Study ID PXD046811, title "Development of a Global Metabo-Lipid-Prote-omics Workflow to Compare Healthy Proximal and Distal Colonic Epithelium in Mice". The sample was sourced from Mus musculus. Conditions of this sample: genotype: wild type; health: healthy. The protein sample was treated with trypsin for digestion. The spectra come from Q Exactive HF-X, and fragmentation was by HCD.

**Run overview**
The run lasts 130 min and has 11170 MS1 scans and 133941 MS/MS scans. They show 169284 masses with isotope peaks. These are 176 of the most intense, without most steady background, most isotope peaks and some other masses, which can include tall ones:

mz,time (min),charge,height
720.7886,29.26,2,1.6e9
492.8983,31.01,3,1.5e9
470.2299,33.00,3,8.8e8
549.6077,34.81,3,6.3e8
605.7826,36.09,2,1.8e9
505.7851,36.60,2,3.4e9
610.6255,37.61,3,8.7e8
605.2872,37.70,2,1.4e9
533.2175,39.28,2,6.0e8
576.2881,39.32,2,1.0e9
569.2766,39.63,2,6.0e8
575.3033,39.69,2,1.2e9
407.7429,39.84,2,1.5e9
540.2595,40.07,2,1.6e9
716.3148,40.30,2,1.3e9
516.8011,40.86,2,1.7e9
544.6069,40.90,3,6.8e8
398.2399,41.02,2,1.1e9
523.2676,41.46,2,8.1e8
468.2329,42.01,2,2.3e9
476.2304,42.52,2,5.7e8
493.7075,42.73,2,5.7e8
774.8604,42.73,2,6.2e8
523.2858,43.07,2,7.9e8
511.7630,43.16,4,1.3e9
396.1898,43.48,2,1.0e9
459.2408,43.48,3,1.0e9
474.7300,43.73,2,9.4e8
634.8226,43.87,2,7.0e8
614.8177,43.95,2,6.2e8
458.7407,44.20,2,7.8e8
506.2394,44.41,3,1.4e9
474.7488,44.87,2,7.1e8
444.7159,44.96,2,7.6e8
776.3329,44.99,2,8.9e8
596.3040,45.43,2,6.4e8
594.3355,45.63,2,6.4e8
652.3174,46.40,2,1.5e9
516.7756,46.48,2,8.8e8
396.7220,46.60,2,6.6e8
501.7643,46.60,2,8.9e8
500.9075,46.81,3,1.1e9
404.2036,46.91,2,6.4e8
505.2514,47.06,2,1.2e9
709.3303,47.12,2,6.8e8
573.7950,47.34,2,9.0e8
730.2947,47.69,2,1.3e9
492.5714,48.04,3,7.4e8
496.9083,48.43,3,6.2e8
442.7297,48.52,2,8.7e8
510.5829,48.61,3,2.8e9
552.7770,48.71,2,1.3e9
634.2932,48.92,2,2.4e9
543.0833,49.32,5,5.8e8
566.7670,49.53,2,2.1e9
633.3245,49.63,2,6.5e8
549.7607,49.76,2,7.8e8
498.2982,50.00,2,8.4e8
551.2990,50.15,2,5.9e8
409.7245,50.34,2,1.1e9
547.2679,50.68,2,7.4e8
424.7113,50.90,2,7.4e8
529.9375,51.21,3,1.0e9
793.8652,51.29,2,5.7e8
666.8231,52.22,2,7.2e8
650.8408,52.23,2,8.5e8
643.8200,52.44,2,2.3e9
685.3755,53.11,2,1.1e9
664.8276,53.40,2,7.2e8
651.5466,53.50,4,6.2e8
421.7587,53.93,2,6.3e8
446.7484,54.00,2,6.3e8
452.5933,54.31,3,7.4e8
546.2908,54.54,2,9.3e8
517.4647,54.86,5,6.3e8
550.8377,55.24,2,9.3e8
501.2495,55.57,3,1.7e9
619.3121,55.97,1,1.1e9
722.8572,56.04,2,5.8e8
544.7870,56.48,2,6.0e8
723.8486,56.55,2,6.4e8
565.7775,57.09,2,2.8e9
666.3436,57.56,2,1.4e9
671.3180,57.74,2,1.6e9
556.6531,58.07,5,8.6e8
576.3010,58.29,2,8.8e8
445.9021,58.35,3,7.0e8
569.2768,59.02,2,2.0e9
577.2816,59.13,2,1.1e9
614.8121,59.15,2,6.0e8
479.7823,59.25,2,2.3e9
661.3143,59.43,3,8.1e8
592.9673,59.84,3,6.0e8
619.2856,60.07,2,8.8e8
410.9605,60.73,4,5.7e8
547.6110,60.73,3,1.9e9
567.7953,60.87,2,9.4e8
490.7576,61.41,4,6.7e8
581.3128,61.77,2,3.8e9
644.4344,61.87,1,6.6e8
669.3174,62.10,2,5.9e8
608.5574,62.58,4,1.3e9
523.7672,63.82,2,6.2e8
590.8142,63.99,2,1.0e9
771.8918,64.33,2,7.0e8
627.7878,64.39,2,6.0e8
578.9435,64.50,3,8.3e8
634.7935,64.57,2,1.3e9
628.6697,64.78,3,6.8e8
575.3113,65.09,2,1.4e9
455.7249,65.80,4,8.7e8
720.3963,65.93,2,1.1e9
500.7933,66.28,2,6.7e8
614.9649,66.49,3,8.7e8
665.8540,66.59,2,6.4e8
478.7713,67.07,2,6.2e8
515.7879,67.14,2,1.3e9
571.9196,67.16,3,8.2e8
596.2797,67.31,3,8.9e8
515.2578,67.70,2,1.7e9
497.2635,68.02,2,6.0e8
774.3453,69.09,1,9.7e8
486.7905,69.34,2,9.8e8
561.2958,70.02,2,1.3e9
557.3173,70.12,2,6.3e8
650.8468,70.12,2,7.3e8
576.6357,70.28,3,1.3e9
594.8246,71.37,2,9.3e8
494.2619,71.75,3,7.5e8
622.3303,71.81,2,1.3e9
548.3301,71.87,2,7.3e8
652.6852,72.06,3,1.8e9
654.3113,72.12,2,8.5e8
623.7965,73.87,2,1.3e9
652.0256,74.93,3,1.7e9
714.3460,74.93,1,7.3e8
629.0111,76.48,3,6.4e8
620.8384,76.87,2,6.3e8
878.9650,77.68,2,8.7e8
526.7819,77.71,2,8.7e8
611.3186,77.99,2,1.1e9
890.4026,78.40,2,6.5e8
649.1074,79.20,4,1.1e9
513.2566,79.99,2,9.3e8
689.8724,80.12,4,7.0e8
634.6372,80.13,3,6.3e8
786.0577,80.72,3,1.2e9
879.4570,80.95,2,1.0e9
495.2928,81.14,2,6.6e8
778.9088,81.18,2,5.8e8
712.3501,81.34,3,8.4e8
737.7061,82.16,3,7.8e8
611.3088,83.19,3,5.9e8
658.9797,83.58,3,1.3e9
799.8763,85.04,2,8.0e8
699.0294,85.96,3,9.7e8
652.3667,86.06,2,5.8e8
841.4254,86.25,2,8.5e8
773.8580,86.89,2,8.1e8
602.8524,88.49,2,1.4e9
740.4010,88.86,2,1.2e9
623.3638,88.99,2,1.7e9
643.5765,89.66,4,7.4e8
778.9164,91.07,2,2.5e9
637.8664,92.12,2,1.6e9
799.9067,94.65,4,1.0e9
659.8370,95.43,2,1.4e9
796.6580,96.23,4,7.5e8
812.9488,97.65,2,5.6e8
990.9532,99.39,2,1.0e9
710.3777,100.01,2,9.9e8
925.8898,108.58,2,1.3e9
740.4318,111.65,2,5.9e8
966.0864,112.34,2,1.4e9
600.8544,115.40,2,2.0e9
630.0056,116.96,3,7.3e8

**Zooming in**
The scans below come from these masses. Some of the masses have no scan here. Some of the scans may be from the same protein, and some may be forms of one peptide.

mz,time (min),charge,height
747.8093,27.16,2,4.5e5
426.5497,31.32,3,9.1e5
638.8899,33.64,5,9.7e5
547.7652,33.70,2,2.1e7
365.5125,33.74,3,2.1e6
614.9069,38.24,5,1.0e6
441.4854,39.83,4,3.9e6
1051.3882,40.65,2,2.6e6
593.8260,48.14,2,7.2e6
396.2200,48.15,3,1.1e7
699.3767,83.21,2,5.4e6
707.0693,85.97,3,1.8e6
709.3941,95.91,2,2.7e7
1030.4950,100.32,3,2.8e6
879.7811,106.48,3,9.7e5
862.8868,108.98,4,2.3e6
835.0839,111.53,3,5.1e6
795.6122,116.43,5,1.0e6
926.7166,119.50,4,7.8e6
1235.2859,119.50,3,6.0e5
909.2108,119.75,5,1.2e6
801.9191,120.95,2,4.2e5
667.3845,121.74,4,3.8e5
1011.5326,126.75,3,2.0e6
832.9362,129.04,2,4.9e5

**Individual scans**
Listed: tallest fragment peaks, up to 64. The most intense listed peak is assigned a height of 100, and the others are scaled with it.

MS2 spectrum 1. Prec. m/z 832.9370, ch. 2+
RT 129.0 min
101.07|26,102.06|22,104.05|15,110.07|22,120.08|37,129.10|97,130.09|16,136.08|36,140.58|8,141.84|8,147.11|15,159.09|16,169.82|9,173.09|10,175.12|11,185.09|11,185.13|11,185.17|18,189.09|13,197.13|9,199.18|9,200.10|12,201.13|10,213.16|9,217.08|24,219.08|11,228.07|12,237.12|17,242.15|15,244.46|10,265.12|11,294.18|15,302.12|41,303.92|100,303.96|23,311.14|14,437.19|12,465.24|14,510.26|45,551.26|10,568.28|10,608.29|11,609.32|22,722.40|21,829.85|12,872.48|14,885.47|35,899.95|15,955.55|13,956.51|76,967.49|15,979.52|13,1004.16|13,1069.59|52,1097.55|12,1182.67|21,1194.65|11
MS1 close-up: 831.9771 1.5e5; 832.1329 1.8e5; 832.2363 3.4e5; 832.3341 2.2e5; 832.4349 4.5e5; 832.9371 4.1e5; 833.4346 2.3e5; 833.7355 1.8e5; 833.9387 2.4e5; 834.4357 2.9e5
Leading candidate: MSTYLLAYIVSEFK, probability 99%
Protein: Aminopeptidase N (Anpep, P97449)
Peak annotations: y1 = 147.11 | y2 = 294.18 | y4 = 510.26 | y5 = 609.32 | y6 = 722.40 | y7 = 885.47 | y8 = 956.51 | y9 = 1069.59 | y10 = 1182.67 | b2 = 219.08 | y1-H2O = 129.10 | y1-NH3 = 130.09 | b3-H2O = 302.12 | Imm-E = 102.06 | Imm-M = 104.05 | Imm-F = 120.08 | Imm-Y = 136.08

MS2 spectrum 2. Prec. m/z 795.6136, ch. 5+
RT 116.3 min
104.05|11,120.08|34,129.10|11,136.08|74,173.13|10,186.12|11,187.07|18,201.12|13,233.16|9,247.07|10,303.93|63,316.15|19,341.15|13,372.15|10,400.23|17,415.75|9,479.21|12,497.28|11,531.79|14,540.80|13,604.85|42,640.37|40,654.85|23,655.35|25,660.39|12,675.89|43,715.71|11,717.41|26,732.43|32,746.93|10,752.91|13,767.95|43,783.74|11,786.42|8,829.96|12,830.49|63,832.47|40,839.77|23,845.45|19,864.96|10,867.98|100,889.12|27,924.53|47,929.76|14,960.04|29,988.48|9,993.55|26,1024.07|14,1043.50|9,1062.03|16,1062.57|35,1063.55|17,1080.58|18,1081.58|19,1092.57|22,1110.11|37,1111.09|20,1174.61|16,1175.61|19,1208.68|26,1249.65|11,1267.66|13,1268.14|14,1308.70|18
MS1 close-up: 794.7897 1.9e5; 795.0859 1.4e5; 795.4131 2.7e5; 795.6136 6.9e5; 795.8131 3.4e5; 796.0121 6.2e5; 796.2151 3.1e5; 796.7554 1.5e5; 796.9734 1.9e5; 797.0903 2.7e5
Leading candidate: LRATFAGLYSLDMGEEGDQAIAEALAAPSHFVLKPQR via the M+1 peak, probability 99%
Protein: Glutathione synthetase (Gss, P51855)
Peak annotations: y3 = 400.23 | y10 = 1208.68 | y10²⁺ = 604.85 | y11²⁺ = 640.37 | y12²⁺ = 675.89 | y13²⁺ = 732.43 | y14²⁺ = 767.95 | y15²⁺ = 832.47 | y16²⁺ = 867.98 | y17²⁺ = 924.53 | y18²⁺ = 960.04 | y19²⁺ = 1024.07 | y20²⁺ = 1081.58 | y21²⁺ = 1110.11 | y22²⁺ = 1174.61 | y24²⁺ = 1267.66 | y24³⁺ = 845.45 | y25³⁺ = 889.12 | b6 = 660.39 | b7 = 717.41 | b8 = 830.49 | b8²⁺ = 415.75 | b9 = 993.55 | b9²⁺ = 497.28 | b10 = 1080.58 | b10²⁺ = 540.80 | b12 = 1308.70 | b12²⁺ = 654.85 | b10-H2O = 1062.57 | b10-NH3 = 1063.55 | b10-H2O²⁺ = 531.79 | internal SL-CO = 173.13 | internal GE = 187.07 | internal SL = 201.12 | internal DM = 247.07 | internal SLD = 316.15 | internal GDQA = 372.15 | internal YSLD = 479.21 | Imm-M = 104.05 | Imm-F = 120.08 | Imm-Y = 136.08 | b12²⁺ M+1 = 655.35

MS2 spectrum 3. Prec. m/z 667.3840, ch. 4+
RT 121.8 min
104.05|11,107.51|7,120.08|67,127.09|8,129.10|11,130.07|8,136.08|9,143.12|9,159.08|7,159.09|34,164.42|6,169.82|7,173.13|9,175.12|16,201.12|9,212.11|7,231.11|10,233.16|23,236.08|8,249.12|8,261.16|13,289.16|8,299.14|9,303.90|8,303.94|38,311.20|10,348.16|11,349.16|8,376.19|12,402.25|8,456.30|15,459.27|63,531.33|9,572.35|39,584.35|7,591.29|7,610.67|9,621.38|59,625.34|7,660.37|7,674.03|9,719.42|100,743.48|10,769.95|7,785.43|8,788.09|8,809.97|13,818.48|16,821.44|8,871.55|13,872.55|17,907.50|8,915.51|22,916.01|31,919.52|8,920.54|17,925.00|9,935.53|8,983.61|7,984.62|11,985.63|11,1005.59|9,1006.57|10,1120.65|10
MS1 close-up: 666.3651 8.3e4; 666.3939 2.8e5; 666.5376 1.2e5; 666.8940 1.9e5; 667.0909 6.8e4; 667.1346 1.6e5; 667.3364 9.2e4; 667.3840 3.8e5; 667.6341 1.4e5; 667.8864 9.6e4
Leading candidate: LFDIYKQVLKEGIAQTVFLGLNR via the M+1 peak, probability 98%
Protein: Glutathione synthetase (Gss, P51855)
Peak annotations: y1 = 175.12 | y2 = 289.16 | y3 = 402.25 | y4 = 459.27 | y5 = 572.35 | y6 = 719.42 | y7 = 818.48 | y8 = 919.52 | b2 = 261.16 | b3 = 376.19 | b9 = 1120.65 | b14²⁺ = 809.97 | b16-H2O²⁺ = 915.51 | b16-NH3²⁺ = 916.01 | a2 = 233.16 | internal TV-CO = 173.13 | internal TV = 201.12 | Imm-F = 120.08 | Imm-Y = 136.08

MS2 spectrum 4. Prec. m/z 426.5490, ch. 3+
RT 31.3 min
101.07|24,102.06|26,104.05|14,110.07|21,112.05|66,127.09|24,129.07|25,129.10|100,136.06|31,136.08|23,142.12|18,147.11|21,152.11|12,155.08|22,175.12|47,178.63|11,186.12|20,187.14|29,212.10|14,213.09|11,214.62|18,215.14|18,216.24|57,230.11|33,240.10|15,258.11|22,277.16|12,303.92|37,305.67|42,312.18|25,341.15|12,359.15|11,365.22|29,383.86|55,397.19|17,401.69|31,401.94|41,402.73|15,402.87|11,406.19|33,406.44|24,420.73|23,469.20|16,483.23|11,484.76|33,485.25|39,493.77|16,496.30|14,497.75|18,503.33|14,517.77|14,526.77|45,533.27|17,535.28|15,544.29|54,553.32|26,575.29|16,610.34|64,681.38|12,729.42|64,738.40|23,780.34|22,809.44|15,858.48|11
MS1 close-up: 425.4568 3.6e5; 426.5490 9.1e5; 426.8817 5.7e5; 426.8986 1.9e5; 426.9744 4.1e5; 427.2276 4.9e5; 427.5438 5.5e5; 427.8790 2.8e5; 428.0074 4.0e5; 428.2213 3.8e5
Leading candidate: AGPGGEAGAGGALHR, probability 99%
Protein: Zinc finger protein 219 (Znf219, Q6IQX8)
Peak annotations: y1 = 175.12 | y2 = 312.18 | y4 = 496.30 | y5 = 553.32 | y5²⁺ = 277.16 | y6 = 610.34 | y6²⁺ = 305.67 | y7 = 681.38 | y8 = 738.40 | y9 = 809.44 | y12²⁺ = 526.77 | y13²⁺ = 575.29 | y13³⁺ = 383.86 | y14³⁺ = 402.87 | b2 = 129.07 | b6 = 469.20 | y12-H2O²⁺ = 517.77 | a2 = 101.07 | internal GPG = 212.10 | internal GEA-H2O = 240.10 | internal GEA = 258.11 | internal PGGE = 341.15 | Imm-E = 102.06 | Imm-H = 110.07

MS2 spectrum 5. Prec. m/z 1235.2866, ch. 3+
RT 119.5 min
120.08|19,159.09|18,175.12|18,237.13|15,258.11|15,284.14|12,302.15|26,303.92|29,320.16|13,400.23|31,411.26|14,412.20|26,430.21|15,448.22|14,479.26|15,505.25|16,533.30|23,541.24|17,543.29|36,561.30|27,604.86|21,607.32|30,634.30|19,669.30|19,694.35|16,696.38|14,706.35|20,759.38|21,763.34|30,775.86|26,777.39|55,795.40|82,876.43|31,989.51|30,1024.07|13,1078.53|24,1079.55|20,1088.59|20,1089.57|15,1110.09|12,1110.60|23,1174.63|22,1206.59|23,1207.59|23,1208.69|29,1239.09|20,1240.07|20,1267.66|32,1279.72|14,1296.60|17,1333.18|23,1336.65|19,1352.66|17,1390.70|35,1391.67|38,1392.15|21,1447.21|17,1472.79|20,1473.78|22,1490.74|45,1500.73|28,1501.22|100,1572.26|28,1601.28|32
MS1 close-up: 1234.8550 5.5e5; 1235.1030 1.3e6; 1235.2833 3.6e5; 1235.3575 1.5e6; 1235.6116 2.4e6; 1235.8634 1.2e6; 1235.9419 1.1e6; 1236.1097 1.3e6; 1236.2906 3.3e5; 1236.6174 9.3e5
Leading candidate: ATFAGLYSLDMGEEGDQAIAEALAAPSHFVLKPQR, probability 90%
Protein: Glutathione synthetase (Gss, P51855)
Peak annotations: y1 = 175.12 | y3 = 400.23 | y10 = 1208.69 | y10²⁺ = 604.86 | y11 = 1279.72 | y19²⁺ = 1024.07 | y21²⁺ = 1110.09 | y22²⁺ = 1174.63 | y24²⁺ = 1267.66 | y25²⁺ = 1333.18 | y26²⁺ = 1390.70 | y27²⁺ = 1447.21 | y28²⁺ = 1490.74 | y29²⁺ = 1572.26 | b3 = 320.16 | b5 = 448.22 | b6 = 561.30 | b3-H2O = 302.15 | b5-H2O = 430.21 | b6-H2O = 543.29 | b7-H2O = 706.35 | Imm-F = 120.08

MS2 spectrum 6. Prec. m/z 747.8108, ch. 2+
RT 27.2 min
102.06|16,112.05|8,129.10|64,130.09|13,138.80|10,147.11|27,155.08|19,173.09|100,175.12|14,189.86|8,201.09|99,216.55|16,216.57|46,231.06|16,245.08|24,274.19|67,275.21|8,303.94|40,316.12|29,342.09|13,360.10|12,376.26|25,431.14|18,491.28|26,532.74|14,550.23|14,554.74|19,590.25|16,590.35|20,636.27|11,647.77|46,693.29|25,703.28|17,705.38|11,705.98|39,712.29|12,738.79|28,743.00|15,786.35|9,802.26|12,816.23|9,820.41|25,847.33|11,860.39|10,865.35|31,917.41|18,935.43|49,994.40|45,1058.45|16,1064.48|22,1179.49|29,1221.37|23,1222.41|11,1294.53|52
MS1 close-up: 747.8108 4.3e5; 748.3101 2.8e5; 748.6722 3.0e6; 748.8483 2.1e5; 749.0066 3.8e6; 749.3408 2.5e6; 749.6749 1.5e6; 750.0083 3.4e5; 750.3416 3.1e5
Leading candidate: no reliable match

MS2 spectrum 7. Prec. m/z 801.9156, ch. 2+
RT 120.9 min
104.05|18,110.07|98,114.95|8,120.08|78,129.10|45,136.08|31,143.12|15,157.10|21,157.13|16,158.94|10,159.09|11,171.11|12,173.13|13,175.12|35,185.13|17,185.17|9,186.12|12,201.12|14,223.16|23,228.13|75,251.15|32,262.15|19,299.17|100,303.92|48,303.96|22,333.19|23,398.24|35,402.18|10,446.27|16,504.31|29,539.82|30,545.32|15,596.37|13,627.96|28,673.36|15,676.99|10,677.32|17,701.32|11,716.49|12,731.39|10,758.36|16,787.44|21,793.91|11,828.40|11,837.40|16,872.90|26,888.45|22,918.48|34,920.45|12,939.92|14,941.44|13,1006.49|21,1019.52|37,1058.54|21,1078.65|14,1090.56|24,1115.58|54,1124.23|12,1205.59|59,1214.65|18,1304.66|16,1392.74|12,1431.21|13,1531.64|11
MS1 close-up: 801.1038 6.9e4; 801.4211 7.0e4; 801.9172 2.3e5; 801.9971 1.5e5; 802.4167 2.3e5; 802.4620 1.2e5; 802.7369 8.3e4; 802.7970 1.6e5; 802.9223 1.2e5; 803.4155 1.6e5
Leading candidate: LGGAVLFEDRGTPDR, probability 98%
Protein: Homeobox protein Mohawk (Mkx, Q8BIA3)
Peak annotations: y1 = 175.12 | y10 = 1205.59 | y11 = 1304.66 | b2 = 171.11 | b3 = 228.13 | b4 = 299.17 | b5 = 398.24 | b8 = 787.44 | b11 = 1115.58 | a2 = 143.12 | Imm-F = 120.08

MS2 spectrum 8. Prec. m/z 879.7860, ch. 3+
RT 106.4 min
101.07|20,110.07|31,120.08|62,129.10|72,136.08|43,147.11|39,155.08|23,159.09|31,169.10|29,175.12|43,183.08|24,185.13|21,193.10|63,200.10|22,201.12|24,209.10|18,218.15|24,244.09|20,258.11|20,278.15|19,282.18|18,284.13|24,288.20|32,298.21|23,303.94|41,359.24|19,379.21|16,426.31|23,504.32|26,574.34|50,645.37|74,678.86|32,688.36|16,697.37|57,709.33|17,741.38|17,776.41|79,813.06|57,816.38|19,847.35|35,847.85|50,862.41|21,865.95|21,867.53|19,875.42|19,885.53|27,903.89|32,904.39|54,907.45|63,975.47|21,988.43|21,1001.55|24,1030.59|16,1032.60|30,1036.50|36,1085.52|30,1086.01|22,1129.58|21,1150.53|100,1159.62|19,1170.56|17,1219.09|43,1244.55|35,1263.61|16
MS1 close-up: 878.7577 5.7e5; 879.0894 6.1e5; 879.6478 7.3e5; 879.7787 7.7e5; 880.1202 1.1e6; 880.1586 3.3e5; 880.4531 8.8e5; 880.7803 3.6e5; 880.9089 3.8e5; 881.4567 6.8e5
Leading candidate: KLAILAEQYEQSINEMMASQALR, probability 99%
Protein: Serine/threonine-protein kinase TAO3 (Taok3, Q8BYC6)
Peak annotations: y1 = 175.12 | y2 = 288.20 | y3 = 359.24 | y5 = 574.34 | y6 = 645.37 | y7 = 776.41 | y8 = 907.45 | y9 = 1036.50 | y10 = 1150.53 | y11 = 1263.61 | b4 = 426.31 | b8 = 867.53 | b9 = 1030.59 | b10 = 1159.62 | b15²⁺ = 865.95 | b12-H2O²⁺ = 678.86 | internal LAI = 298.21 | Imm-Q = 101.07 | Imm-Y = 136.08

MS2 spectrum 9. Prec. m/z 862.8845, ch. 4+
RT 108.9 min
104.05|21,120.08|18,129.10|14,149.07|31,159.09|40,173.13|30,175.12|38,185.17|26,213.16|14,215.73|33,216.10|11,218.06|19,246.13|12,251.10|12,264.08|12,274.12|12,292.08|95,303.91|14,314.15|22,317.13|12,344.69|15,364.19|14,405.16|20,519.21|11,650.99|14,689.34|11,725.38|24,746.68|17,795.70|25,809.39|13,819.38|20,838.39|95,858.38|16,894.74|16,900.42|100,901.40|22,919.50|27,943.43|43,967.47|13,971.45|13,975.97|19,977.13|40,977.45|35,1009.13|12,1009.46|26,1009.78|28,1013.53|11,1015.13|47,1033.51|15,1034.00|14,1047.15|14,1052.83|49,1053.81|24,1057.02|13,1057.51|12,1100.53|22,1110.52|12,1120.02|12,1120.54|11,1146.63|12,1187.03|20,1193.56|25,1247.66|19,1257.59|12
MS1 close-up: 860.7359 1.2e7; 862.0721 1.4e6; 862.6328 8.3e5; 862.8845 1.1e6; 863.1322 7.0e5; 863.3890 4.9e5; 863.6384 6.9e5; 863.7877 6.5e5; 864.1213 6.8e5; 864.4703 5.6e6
Leading candidate: no peptide assigned

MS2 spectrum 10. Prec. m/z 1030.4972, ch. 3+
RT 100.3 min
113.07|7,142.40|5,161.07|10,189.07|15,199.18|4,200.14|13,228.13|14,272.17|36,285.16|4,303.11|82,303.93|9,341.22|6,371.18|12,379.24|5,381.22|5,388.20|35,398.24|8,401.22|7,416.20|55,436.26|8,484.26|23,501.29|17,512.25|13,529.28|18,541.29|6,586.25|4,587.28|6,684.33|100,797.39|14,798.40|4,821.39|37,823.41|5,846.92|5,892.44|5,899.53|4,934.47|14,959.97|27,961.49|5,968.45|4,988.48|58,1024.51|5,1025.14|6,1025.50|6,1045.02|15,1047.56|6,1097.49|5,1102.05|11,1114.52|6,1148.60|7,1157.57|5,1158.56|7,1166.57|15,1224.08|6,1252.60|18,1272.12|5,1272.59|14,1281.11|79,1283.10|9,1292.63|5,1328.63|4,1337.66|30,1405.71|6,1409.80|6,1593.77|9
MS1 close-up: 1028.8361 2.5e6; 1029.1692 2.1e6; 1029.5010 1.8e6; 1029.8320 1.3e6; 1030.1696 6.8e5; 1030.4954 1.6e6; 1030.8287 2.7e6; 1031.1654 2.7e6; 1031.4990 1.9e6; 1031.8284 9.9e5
Leading candidate: GMNLLGGDENLGPEVGMQETLLHPGEEPR, probability 99%
Protein: Protein SON (Son, Q9QX47)
Peak annotations: y2 = 272.17 | y3 = 401.22 | y5 = 587.28 | y6 = 684.33 | y7 = 821.39 | y8 = 934.47 | y9 = 1047.56 | y10 = 1148.60 | y12 = 1405.71 | y14 = 1593.77 | y14²⁺ = 797.39 | y15²⁺ = 846.92 | y17²⁺ = 959.97 | y18²⁺ = 988.48 | y19²⁺ = 1045.02 | y20²⁺ = 1102.05 | y21²⁺ = 1166.57 | y22²⁺ = 1224.08 | y23²⁺ = 1252.60 | y24²⁺ = 1281.11 | y25²⁺ = 1337.66 | b2 = 189.07 | b3 = 303.11 | b4 = 416.20 | b5 = 529.28 | b11 = 1114.52 | y21-H2O²⁺ = 1157.57 | y24-NH3²⁺ = 1272.59 | y25-H2O²⁺ = 1328.63 | b5-NH3 = 512.25 | b11-NH3 = 1097.49 | a2 = 161.07 | a4 = 388.20 | a5 = 501.29 | internal NL-CO = 200.14 | internal NL = 228.13 | internal NLG = 285.16 | internal NLL = 341.22 | internal NLLG = 398.24

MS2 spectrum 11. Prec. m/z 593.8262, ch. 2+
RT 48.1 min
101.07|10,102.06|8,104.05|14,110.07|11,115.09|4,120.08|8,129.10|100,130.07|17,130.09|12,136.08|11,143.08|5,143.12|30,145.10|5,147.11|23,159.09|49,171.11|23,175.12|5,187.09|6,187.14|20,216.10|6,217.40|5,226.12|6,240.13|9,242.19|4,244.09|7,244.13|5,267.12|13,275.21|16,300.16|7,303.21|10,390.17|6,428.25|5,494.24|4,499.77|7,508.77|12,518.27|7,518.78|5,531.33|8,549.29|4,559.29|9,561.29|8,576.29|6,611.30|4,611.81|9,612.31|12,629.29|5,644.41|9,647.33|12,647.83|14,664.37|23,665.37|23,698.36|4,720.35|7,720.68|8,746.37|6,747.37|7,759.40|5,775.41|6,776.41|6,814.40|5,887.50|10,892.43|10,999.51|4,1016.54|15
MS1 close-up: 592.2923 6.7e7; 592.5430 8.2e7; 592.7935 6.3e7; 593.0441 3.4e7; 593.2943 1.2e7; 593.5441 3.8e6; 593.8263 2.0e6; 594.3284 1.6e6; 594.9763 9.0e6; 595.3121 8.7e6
Leading candidate: AVENELLDRK, probability 99%
Protein: Glutathione synthetase (Gss, P51855)
Peak annotations: y1 = 147.11 | y2 = 303.21 | y4 = 531.33 | y5 = 644.41 | y7 = 887.50 | y8 = 1016.54 | y8²⁺ = 508.77 | b2 = 171.11 | b3 = 300.16 | y1-H2O = 129.10 | y1-NH3 = 130.09 | y8-NH3 = 999.51 | y8-H2O²⁺ = 499.77 | a2 = 143.12 | Imm-E = 102.06

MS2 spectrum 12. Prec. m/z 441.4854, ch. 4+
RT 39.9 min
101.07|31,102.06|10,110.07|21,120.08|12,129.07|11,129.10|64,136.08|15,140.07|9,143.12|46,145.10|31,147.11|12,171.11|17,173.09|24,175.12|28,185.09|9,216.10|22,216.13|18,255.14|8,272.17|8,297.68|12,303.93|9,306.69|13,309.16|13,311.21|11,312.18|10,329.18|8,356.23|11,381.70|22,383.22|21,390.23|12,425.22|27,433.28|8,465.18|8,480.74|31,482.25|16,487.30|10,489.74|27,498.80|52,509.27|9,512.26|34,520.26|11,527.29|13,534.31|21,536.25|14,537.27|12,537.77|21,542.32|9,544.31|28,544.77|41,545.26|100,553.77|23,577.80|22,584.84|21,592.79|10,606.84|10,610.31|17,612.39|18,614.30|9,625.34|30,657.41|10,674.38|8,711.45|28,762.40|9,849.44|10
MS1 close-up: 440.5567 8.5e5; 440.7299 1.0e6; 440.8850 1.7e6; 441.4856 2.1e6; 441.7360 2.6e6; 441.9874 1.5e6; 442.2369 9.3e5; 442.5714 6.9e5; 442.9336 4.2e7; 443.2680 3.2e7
Leading candidate: SKLSQLQESHLEAHR, probability 99%
Protein: Epidermal growth factor receptor substrate 15-like 1 (Eps15l1, Q60902)
Peak annotations: y1 = 175.12 | y2 = 312.18 | y3 = 383.22 | y4 = 512.26 | y5 = 625.34 | y6 = 762.40 | y6²⁺ = 381.70 | y7 = 849.44 | y7²⁺ = 425.22 | y8²⁺ = 489.74 | y9²⁺ = 553.77 | y10²⁺ = 610.31 | b2 = 216.13 | b5 = 544.31 | y8-H2O²⁺ = 480.74 | y9-H2O²⁺ = 544.77 | y9-NH3²⁺ = 545.26 | b3-H2O = 311.21 | b5-NH3 = 527.29 | Imm-Q = 101.07 | Imm-E = 102.06 | Imm-H = 110.07

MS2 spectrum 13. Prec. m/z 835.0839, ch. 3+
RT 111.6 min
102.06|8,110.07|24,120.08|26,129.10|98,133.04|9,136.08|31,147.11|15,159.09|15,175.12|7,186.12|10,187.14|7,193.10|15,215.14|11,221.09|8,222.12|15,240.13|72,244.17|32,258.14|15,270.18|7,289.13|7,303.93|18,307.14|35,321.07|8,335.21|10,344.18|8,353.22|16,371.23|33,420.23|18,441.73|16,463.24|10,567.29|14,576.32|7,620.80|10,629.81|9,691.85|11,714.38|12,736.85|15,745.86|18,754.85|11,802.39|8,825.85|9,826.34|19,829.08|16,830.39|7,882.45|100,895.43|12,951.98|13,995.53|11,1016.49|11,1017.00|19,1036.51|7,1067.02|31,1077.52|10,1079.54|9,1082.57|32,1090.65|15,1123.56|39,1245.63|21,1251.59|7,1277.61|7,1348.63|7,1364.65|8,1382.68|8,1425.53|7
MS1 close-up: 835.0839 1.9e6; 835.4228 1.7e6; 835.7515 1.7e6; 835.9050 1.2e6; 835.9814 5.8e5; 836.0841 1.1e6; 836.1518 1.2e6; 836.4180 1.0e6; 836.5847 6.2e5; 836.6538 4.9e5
Leading candidate: EKLTELMFEHYSIPAFFLC(+57.02)K, probability 99%
Protein: Actin-like protein 6A (Actl6a, Q9Z2N8)
Peak annotations: y1 = 147.11 | y2 = 307.14 | y3 = 420.23 | y4 = 567.29 | y7 = 882.45 | y7²⁺ = 441.73 | y8 = 995.53 | y9 = 1082.57 | y10 = 1245.63 | y11²⁺ = 691.85 | y14²⁺ = 895.43 | y16²⁺ = 1016.49 | y17²⁺ = 1067.02 | y18²⁺ = 1123.56 | b2 = 258.14 | b3 = 371.23 | b10²⁺ = 629.81 | b12²⁺ = 754.85 | y1-H2O = 129.10 | y2-H2O = 289.13 | b2-H2O = 240.13 | b3-H2O = 353.22 | b10-H2O²⁺ = 620.80 | b12-H2O²⁺ = 745.86 | b13-H2O²⁺ = 802.39 | a1 = 102.06 | p-H2O³⁺ = 829.08 | internal LT-CO = 187.14 | internal LT = 215.14 | internal LTE = 344.18 | internal PAFF = 463.24 | internal PAFFL = 576.32 | Imm-H = 110.07 | Imm-F = 120.08 | Imm-C(cam) = 133.04 | Imm-Y = 136.08 | y16²⁺ M+1 = 1017.00

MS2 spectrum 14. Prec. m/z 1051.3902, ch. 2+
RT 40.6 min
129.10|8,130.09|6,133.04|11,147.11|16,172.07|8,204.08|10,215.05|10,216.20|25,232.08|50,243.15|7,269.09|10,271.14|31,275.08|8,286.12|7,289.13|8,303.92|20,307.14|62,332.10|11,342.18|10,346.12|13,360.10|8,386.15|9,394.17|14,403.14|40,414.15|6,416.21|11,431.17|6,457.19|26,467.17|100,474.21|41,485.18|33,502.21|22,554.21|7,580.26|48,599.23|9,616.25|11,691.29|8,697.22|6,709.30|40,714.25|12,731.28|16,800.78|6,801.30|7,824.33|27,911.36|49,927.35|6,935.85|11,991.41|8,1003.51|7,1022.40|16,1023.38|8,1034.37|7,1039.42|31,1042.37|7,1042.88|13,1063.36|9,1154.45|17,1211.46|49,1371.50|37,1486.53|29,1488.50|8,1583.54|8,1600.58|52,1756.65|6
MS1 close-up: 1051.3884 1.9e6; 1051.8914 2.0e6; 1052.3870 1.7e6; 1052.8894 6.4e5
Leading candidate: AC(+57.02)NGVNDC(+57.02)GDQSDELC(+57.02)C(+57.02)K, probability 99%
Protein: Complement factor I (Cfi, Q61129)
Peak annotations: y1 = 147.11 | y2 = 307.14 | y3 = 467.17 | y4 = 580.26 | y5 = 709.30 | y6 = 824.33 | y7 = 911.36 | y8 = 1039.42 | y9 = 1154.45 | y10 = 1211.46 | y11 = 1371.50 | y12 = 1486.53 | y13 = 1600.58 | y13²⁺ = 800.78 | y15 = 1756.65 | y16²⁺ = 935.85 | b2 = 232.08 | b3 = 346.12 | b4 = 403.14 | b5 = 502.21 | b6 = 616.25 | b7 = 731.28 | b10 = 1063.36 | y1-H2O = 129.10 | y1-NH3 = 130.09 | y2-H2O = 289.13 | y5-H2O = 691.29 | y8-NH3 = 1022.40 | y13-NH3 = 1583.54 | y16-NH3²⁺ = 927.35 | b5-NH3 = 485.18 | b6-NH3 = 599.23 | b7-NH3 = 714.25 | a2 = 204.08 | a5 = 474.21 | p-NH3²⁺ = 1042.88 | internal NG = 172.07 | internal NGV = 271.14 | internal C(+57.02)N = 275.08 | internal C(+57.02)NG = 332.10 | internal C(+57.02)NGV = 431.17 | Imm-C(cam) = 133.04

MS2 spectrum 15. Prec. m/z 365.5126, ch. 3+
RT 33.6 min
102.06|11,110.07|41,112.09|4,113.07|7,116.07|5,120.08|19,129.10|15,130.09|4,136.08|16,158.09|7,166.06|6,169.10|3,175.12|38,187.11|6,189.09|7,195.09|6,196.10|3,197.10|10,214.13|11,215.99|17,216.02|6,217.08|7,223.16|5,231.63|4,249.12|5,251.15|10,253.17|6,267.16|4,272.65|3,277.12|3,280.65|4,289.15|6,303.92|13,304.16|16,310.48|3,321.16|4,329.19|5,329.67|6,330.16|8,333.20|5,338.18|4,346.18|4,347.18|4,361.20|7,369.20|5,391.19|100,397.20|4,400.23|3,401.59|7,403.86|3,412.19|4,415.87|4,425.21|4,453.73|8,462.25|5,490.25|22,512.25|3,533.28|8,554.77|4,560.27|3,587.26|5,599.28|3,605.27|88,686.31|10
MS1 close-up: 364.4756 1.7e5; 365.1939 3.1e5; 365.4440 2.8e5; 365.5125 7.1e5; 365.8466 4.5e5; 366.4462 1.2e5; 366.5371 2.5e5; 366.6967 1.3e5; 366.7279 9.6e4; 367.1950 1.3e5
Leading candidate: GRFEDVSER, probability 99%
Protein: Glutathione synthetase (Gss, P51855)
Peak annotations: y1 = 175.12 | y2 = 304.16 | y3 = 391.19 | y3²⁺ = 196.10 | b2 = 214.13 | b3 = 361.20 | b5 = 605.27 | y1-NH3 = 158.09 | b2-NH3 = 197.10 | b5-H2O = 587.26 | a3 = 333.20 | internal VS-H2O = 169.10 | internal VS = 187.11 | internal SE-CO = 189.09 | internal SE = 217.08 | internal FE-CO = 249.12 | internal FE = 277.12 | Imm-E = 102.06 | Imm-R-NH3 = 112.09 | Imm-F = 120.08

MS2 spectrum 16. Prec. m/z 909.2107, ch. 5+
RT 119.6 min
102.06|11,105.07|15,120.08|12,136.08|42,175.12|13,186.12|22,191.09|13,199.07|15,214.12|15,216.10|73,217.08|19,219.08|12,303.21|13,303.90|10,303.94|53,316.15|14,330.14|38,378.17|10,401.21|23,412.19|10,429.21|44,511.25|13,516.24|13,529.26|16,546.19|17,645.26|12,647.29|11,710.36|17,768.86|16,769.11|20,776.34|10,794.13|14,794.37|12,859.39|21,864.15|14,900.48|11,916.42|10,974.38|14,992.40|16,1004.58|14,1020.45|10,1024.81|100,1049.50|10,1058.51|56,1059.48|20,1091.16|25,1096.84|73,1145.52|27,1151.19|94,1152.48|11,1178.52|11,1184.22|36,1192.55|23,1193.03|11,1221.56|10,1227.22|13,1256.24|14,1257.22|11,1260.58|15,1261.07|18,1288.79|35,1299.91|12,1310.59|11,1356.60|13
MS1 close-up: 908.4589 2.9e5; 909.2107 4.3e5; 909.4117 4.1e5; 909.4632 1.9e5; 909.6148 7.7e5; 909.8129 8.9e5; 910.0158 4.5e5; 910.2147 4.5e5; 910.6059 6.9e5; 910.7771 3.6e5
Leading candidate: SQNVSMESEVYDTPENIVHGSGSQLFDHVAEC(+57.02)LGDFMEKR, probability 90%
Protein: Hexokinase-1 (Hk1, P17710)
Peak annotations: y1 = 175.12 | y2 = 303.21 | y5 = 710.36 | y22²⁺ = 1260.58 | y27³⁺ = 1024.81 | y28³⁺ = 1058.51 | y29³⁺ = 1096.84 | y30³⁺ = 1151.19 | y31³⁺ = 1184.22 | y32³⁺ = 1227.22 | y33³⁺ = 1256.24 | b2 = 216.10 | b3 = 330.14 | b4 = 429.21 | b5 = 516.24 | b6 = 647.29 | b7 = 776.34 | b9 = 992.40 | b2-NH3 = 199.07 | b4-NH3 = 412.19 | b9-H2O = 974.38 | a4 = 401.21 | internal NV-CO = 186.12 | internal SM-CO = 191.09 | internal NV = 214.12 | internal ES = 217.08 | internal SM = 219.08 | internal SEV = 316.15 | internal VYD = 378.17 | Imm-E = 102.06 | Imm-F = 120.08 | Imm-Y = 136.08

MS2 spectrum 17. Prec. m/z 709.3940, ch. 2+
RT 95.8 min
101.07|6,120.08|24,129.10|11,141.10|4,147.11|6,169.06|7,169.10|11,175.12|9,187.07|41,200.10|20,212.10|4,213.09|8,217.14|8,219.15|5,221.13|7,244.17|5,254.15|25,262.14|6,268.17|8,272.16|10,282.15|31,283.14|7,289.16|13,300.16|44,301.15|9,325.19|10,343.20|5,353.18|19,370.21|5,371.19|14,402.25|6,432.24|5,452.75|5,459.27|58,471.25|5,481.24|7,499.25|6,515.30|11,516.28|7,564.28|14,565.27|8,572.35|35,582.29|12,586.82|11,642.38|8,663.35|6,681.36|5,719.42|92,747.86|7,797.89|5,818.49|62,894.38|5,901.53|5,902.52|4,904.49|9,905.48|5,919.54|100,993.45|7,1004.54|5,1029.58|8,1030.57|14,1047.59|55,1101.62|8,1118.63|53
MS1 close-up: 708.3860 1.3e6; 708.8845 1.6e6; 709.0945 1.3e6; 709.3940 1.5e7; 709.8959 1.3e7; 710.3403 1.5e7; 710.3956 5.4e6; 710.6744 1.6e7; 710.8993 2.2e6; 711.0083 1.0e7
Leading candidate: EGIAQTVFLGLNR, probability 99%
Protein: Glutathione synthetase (Gss, P51855)
Peak annotations: y1 = 175.12 | y2 = 289.16 | y3 = 402.25 | y4 = 459.27 | y5 = 572.35 | y6 = 719.42 | y7 = 818.49 | y8 = 919.54 | y9 = 1047.59 | y10 = 1118.63 | b2 = 187.07 | b3 = 300.16 | b4 = 371.19 | b5 = 499.25 | y8-H2O = 901.53 | y8-NH3 = 902.52 | y9-H2O = 1029.58 | y9-NH3 = 1030.57 | y9-H2O²⁺ = 515.30 | y10-NH3 = 1101.62 | b2-H2O = 169.06 | b3-H2O = 282.15 | b4-H2O = 353.18 | b5-H2O = 481.24 | b6-H2O = 582.29 | b7-H2O = 681.36 | a3 = 272.16 | a4 = 343.20 | a5 = 471.25 | internal AQ = 200.10 | internal AQT-H2O = 283.14 | internal AQT = 301.15 | internal GIAQ = 370.21 | Imm-Q = 101.07 | Imm-F = 120.08
Likely co-fragmented peptide: TFDC(+57.02)RDVVFVVGEGEDHDIPIGIDK (4+), giving y1 = 147.11 | y2 = 262.14 | y4 = 432.24 | y6 = 642.38 | b7 = 894.38 | b8 = 993.45

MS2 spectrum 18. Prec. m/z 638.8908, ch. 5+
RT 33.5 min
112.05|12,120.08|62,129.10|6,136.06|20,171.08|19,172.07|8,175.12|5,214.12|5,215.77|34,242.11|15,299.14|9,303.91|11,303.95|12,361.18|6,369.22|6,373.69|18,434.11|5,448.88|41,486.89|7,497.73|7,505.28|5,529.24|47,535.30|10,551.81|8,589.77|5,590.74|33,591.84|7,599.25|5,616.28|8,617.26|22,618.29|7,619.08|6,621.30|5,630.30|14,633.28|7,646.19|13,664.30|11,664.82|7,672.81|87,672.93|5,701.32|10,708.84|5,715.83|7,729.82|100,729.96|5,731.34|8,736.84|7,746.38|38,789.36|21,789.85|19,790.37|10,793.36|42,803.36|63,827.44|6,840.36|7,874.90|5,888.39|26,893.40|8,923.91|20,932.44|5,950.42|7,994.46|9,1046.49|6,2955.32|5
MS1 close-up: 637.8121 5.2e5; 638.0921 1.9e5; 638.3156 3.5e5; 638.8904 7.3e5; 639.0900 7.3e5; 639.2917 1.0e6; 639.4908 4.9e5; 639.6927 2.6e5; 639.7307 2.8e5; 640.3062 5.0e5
Leading candidate: no peptide assigned

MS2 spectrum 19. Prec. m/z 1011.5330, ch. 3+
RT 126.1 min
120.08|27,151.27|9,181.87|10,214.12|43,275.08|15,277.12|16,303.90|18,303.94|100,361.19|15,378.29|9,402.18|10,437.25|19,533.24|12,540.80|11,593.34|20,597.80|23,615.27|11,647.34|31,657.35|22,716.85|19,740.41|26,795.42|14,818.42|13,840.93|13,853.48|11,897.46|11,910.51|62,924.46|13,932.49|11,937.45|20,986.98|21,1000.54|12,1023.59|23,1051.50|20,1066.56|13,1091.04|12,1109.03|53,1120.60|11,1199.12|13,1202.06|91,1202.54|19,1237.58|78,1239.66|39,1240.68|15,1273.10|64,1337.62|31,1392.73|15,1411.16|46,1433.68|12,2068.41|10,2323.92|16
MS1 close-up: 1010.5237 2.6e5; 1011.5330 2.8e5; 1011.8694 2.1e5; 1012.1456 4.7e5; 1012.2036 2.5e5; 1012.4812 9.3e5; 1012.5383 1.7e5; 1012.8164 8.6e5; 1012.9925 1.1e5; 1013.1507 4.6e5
Leading candidate: NC(+57.02)LLRPGSPAQVVQC(+57.02)ISELGIFGVYVR, probability 99%
Protein: Glutathione synthetase (Gss, P51855)
Peak annotations: y3 = 437.25 | y5 = 593.34 | y6 = 740.41 | y7 = 853.48 | y8 = 910.51 | y9 = 1023.59 | y11 = 1239.66 | b2 = 275.08 | b5 = 657.35 | b10 = 1066.56 | b11²⁺ = 597.80 | b12²⁺ = 647.34 | b13 = 1392.73 | b15²⁺ = 840.93 | b16²⁺ = 897.46 | Imm-F = 120.08

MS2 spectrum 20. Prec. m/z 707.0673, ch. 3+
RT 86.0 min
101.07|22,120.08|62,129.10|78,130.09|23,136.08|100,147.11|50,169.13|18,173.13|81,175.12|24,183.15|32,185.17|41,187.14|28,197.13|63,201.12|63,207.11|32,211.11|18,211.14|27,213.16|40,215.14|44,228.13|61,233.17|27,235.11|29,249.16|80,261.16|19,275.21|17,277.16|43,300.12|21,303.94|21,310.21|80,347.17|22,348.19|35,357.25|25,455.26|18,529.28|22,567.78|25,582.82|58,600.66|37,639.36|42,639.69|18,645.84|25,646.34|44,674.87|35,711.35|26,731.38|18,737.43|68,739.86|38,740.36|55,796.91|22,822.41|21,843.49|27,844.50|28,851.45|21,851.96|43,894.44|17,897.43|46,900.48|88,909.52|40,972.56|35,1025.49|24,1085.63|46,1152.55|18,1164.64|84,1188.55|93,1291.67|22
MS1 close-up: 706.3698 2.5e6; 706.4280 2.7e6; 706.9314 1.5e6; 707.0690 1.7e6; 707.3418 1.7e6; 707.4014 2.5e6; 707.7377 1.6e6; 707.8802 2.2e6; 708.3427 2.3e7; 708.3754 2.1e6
Leading candidate: TVFAGAVPVLPASPPPKDSLR, probability 90%
Protein: Epidermal growth factor receptor substrate 15-like 1 (Eps15l1, Q60902)
Peak annotations: y1 = 175.12 | y8 = 909.52 | y8²⁺ = 455.26 | y11 = 1164.64 | y11²⁺ = 582.82 | y12²⁺ = 639.36 | y14²⁺ = 737.43 | b2 = 201.12 | b3 = 348.19 | b6-H2O = 529.28 | a2 = 173.13 | internal GAV = 228.13 | internal PVL = 310.21 | internal FAGA = 347.17 | Imm-F = 120.08

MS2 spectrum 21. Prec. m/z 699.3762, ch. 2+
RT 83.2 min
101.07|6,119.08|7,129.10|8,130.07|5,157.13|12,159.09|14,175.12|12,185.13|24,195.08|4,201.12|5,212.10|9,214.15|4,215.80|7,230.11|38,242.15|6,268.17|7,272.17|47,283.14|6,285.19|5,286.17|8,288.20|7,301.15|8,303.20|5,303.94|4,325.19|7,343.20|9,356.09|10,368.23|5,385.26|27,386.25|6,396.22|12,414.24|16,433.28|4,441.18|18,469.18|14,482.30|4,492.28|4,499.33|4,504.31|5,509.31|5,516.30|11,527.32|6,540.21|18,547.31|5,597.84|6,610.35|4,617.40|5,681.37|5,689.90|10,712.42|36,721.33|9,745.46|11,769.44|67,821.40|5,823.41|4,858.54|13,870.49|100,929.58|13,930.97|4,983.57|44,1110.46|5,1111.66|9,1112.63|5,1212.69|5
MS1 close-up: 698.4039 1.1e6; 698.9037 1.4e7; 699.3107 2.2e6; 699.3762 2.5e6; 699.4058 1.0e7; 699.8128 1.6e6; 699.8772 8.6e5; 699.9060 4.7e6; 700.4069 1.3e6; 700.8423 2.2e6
Leading candidate: C(+39.99)PDIAIQLAGTKK, probability 40%
Protein: Glutathione synthetase (Gss, P51855), if the peptide is right
Peak annotations: y4 = 433.28 | y5 = 504.31 | y6 = 617.40 | y7 = 745.46 | y8 = 858.54 | y9 = 929.58 | b3 = 356.09 | b4 = 469.18 | b5 = 540.21 | y1-H2O = 129.10 | a4 = 441.18 | Imm-Q = 101.07

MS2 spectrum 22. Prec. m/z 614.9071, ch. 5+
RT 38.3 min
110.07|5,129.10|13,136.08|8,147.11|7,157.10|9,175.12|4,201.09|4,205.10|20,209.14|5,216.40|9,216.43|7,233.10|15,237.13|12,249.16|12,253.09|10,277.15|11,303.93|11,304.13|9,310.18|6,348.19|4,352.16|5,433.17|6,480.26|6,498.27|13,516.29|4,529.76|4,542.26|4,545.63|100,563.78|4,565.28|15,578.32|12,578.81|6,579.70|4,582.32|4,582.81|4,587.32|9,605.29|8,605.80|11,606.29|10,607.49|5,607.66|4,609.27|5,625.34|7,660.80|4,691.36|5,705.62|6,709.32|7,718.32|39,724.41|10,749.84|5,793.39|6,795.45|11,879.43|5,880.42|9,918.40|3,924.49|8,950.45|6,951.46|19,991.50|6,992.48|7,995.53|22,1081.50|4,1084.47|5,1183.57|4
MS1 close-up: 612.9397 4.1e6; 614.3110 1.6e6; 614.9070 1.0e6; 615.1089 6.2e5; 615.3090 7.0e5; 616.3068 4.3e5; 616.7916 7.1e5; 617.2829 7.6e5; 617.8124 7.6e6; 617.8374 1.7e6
Leading candidate: DHVFVRDEAGHGDPRPEPRPTQSVQSR via the M+1 peak, probability 90%
Protein: Serine/threonine-protein kinase TAO3 (Taok3, Q8BYC6)
Peak annotations: y1 = 175.12 | y10²⁺ = 578.32 | y12²⁺ = 691.36 | y14³⁺ = 545.63 | b2 = 253.09 | b3 = 352.16 | b12²⁺ = 660.80 | b13²⁺ = 718.32 | b21²⁺ = 1183.57 | y18-NH3²⁺ = 992.48 | b13-H2O²⁺ = 709.32 | internal PRPE = 480.26 | Imm-H = 110.07

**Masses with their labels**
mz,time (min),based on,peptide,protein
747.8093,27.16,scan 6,unlabelled,-
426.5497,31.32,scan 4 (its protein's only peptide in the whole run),AGPGGEAGAGGALHR,Znf219 (rests on one peptide)
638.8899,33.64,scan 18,unlabelled,-
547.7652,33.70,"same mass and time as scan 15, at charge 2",GRFEDVSER,Gss
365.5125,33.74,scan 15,GRFEDVSER,Gss
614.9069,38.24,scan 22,DHVFVRDEAGHGDPRPEPRPTQSVQSR via the M+1 peak,Taok3
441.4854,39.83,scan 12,SKLSQLQESHLEAHR,Eps15l1
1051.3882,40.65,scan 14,AC(+57.02)NGVNDC(+57.02)GDQSDELC(+57.02)C(+57.02)K,Cfi
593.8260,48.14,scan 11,AVENELLDRK,Gss
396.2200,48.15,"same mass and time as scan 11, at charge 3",AVENELLDRK,Gss
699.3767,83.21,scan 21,C(+39.99)PDIAIQLAGTKK (only a guess),"Gss, if the peptide is right"
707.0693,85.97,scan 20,TVFAGAVPVLPASPPPKDSLR,Eps15l1
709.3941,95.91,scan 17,EGIAQTVFLGLNR,Gss
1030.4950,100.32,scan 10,GMNLLGGDENLGPEVGMQETLLHPGEEPR,Son
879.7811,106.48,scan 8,KLAILAEQYEQSINEMMASQALR,Taok3
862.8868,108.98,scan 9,unlabelled,-
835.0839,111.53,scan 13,EKLTELMFEHYSIPAFFLC(+57.02)K,Actl6a
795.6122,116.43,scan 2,LRATFAGLYSLDMGEEGDQAIAEALAAPSHFVLKPQR via the M+1 peak,Gss
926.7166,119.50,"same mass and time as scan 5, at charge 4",ATFAGLYSLDMGEEGDQAIAEALAAPSHFVLKPQR,Gss
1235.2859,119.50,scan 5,ATFAGLYSLDMGEEGDQAIAEALAAPSHFVLKPQR,Gss
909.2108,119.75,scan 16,SQNVSMESEVYDTPENIVHGSGSQLFDHVAEC(+57.02)LGDFMEKR,Hk1
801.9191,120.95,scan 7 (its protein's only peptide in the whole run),LGGAVLFEDRGTPDR,Mkx (rests on one peptide)
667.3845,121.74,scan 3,LFDIYKQVLKEGIAQTVFLGLNR via the M+1 peak,Gss
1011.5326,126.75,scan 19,NC(+57.02)LLRPGSPAQVVQC(+57.02)ISELGIFGVYVR,Gss
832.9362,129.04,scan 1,MSTYLLAYIVSEFK,Anpep

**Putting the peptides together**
- Scans 2, 3, 5, 11, 15, 17 and 19: 7 peptides of Glutathione synthetase (Gss, P51855). These scans cover residues 103-125, 222-231, 237-245, 331-367 and 408-434 of its 474 residues. Scan 21 may belong here too.
- Scans 8 and 22: 2 peptides of Serine/threonine-protein kinase TAO3 (Taok3, Q8BYC6). These scans cover residues 399-425 and 764-786 of its 898 residues.
- Scans 12 and 20: 2 peptides of Epidermal growth factor receptor substrate 15-like 1 (Eps15l1, Q60902). These scans cover residues 217-237 and 543-557 of its 907 residues.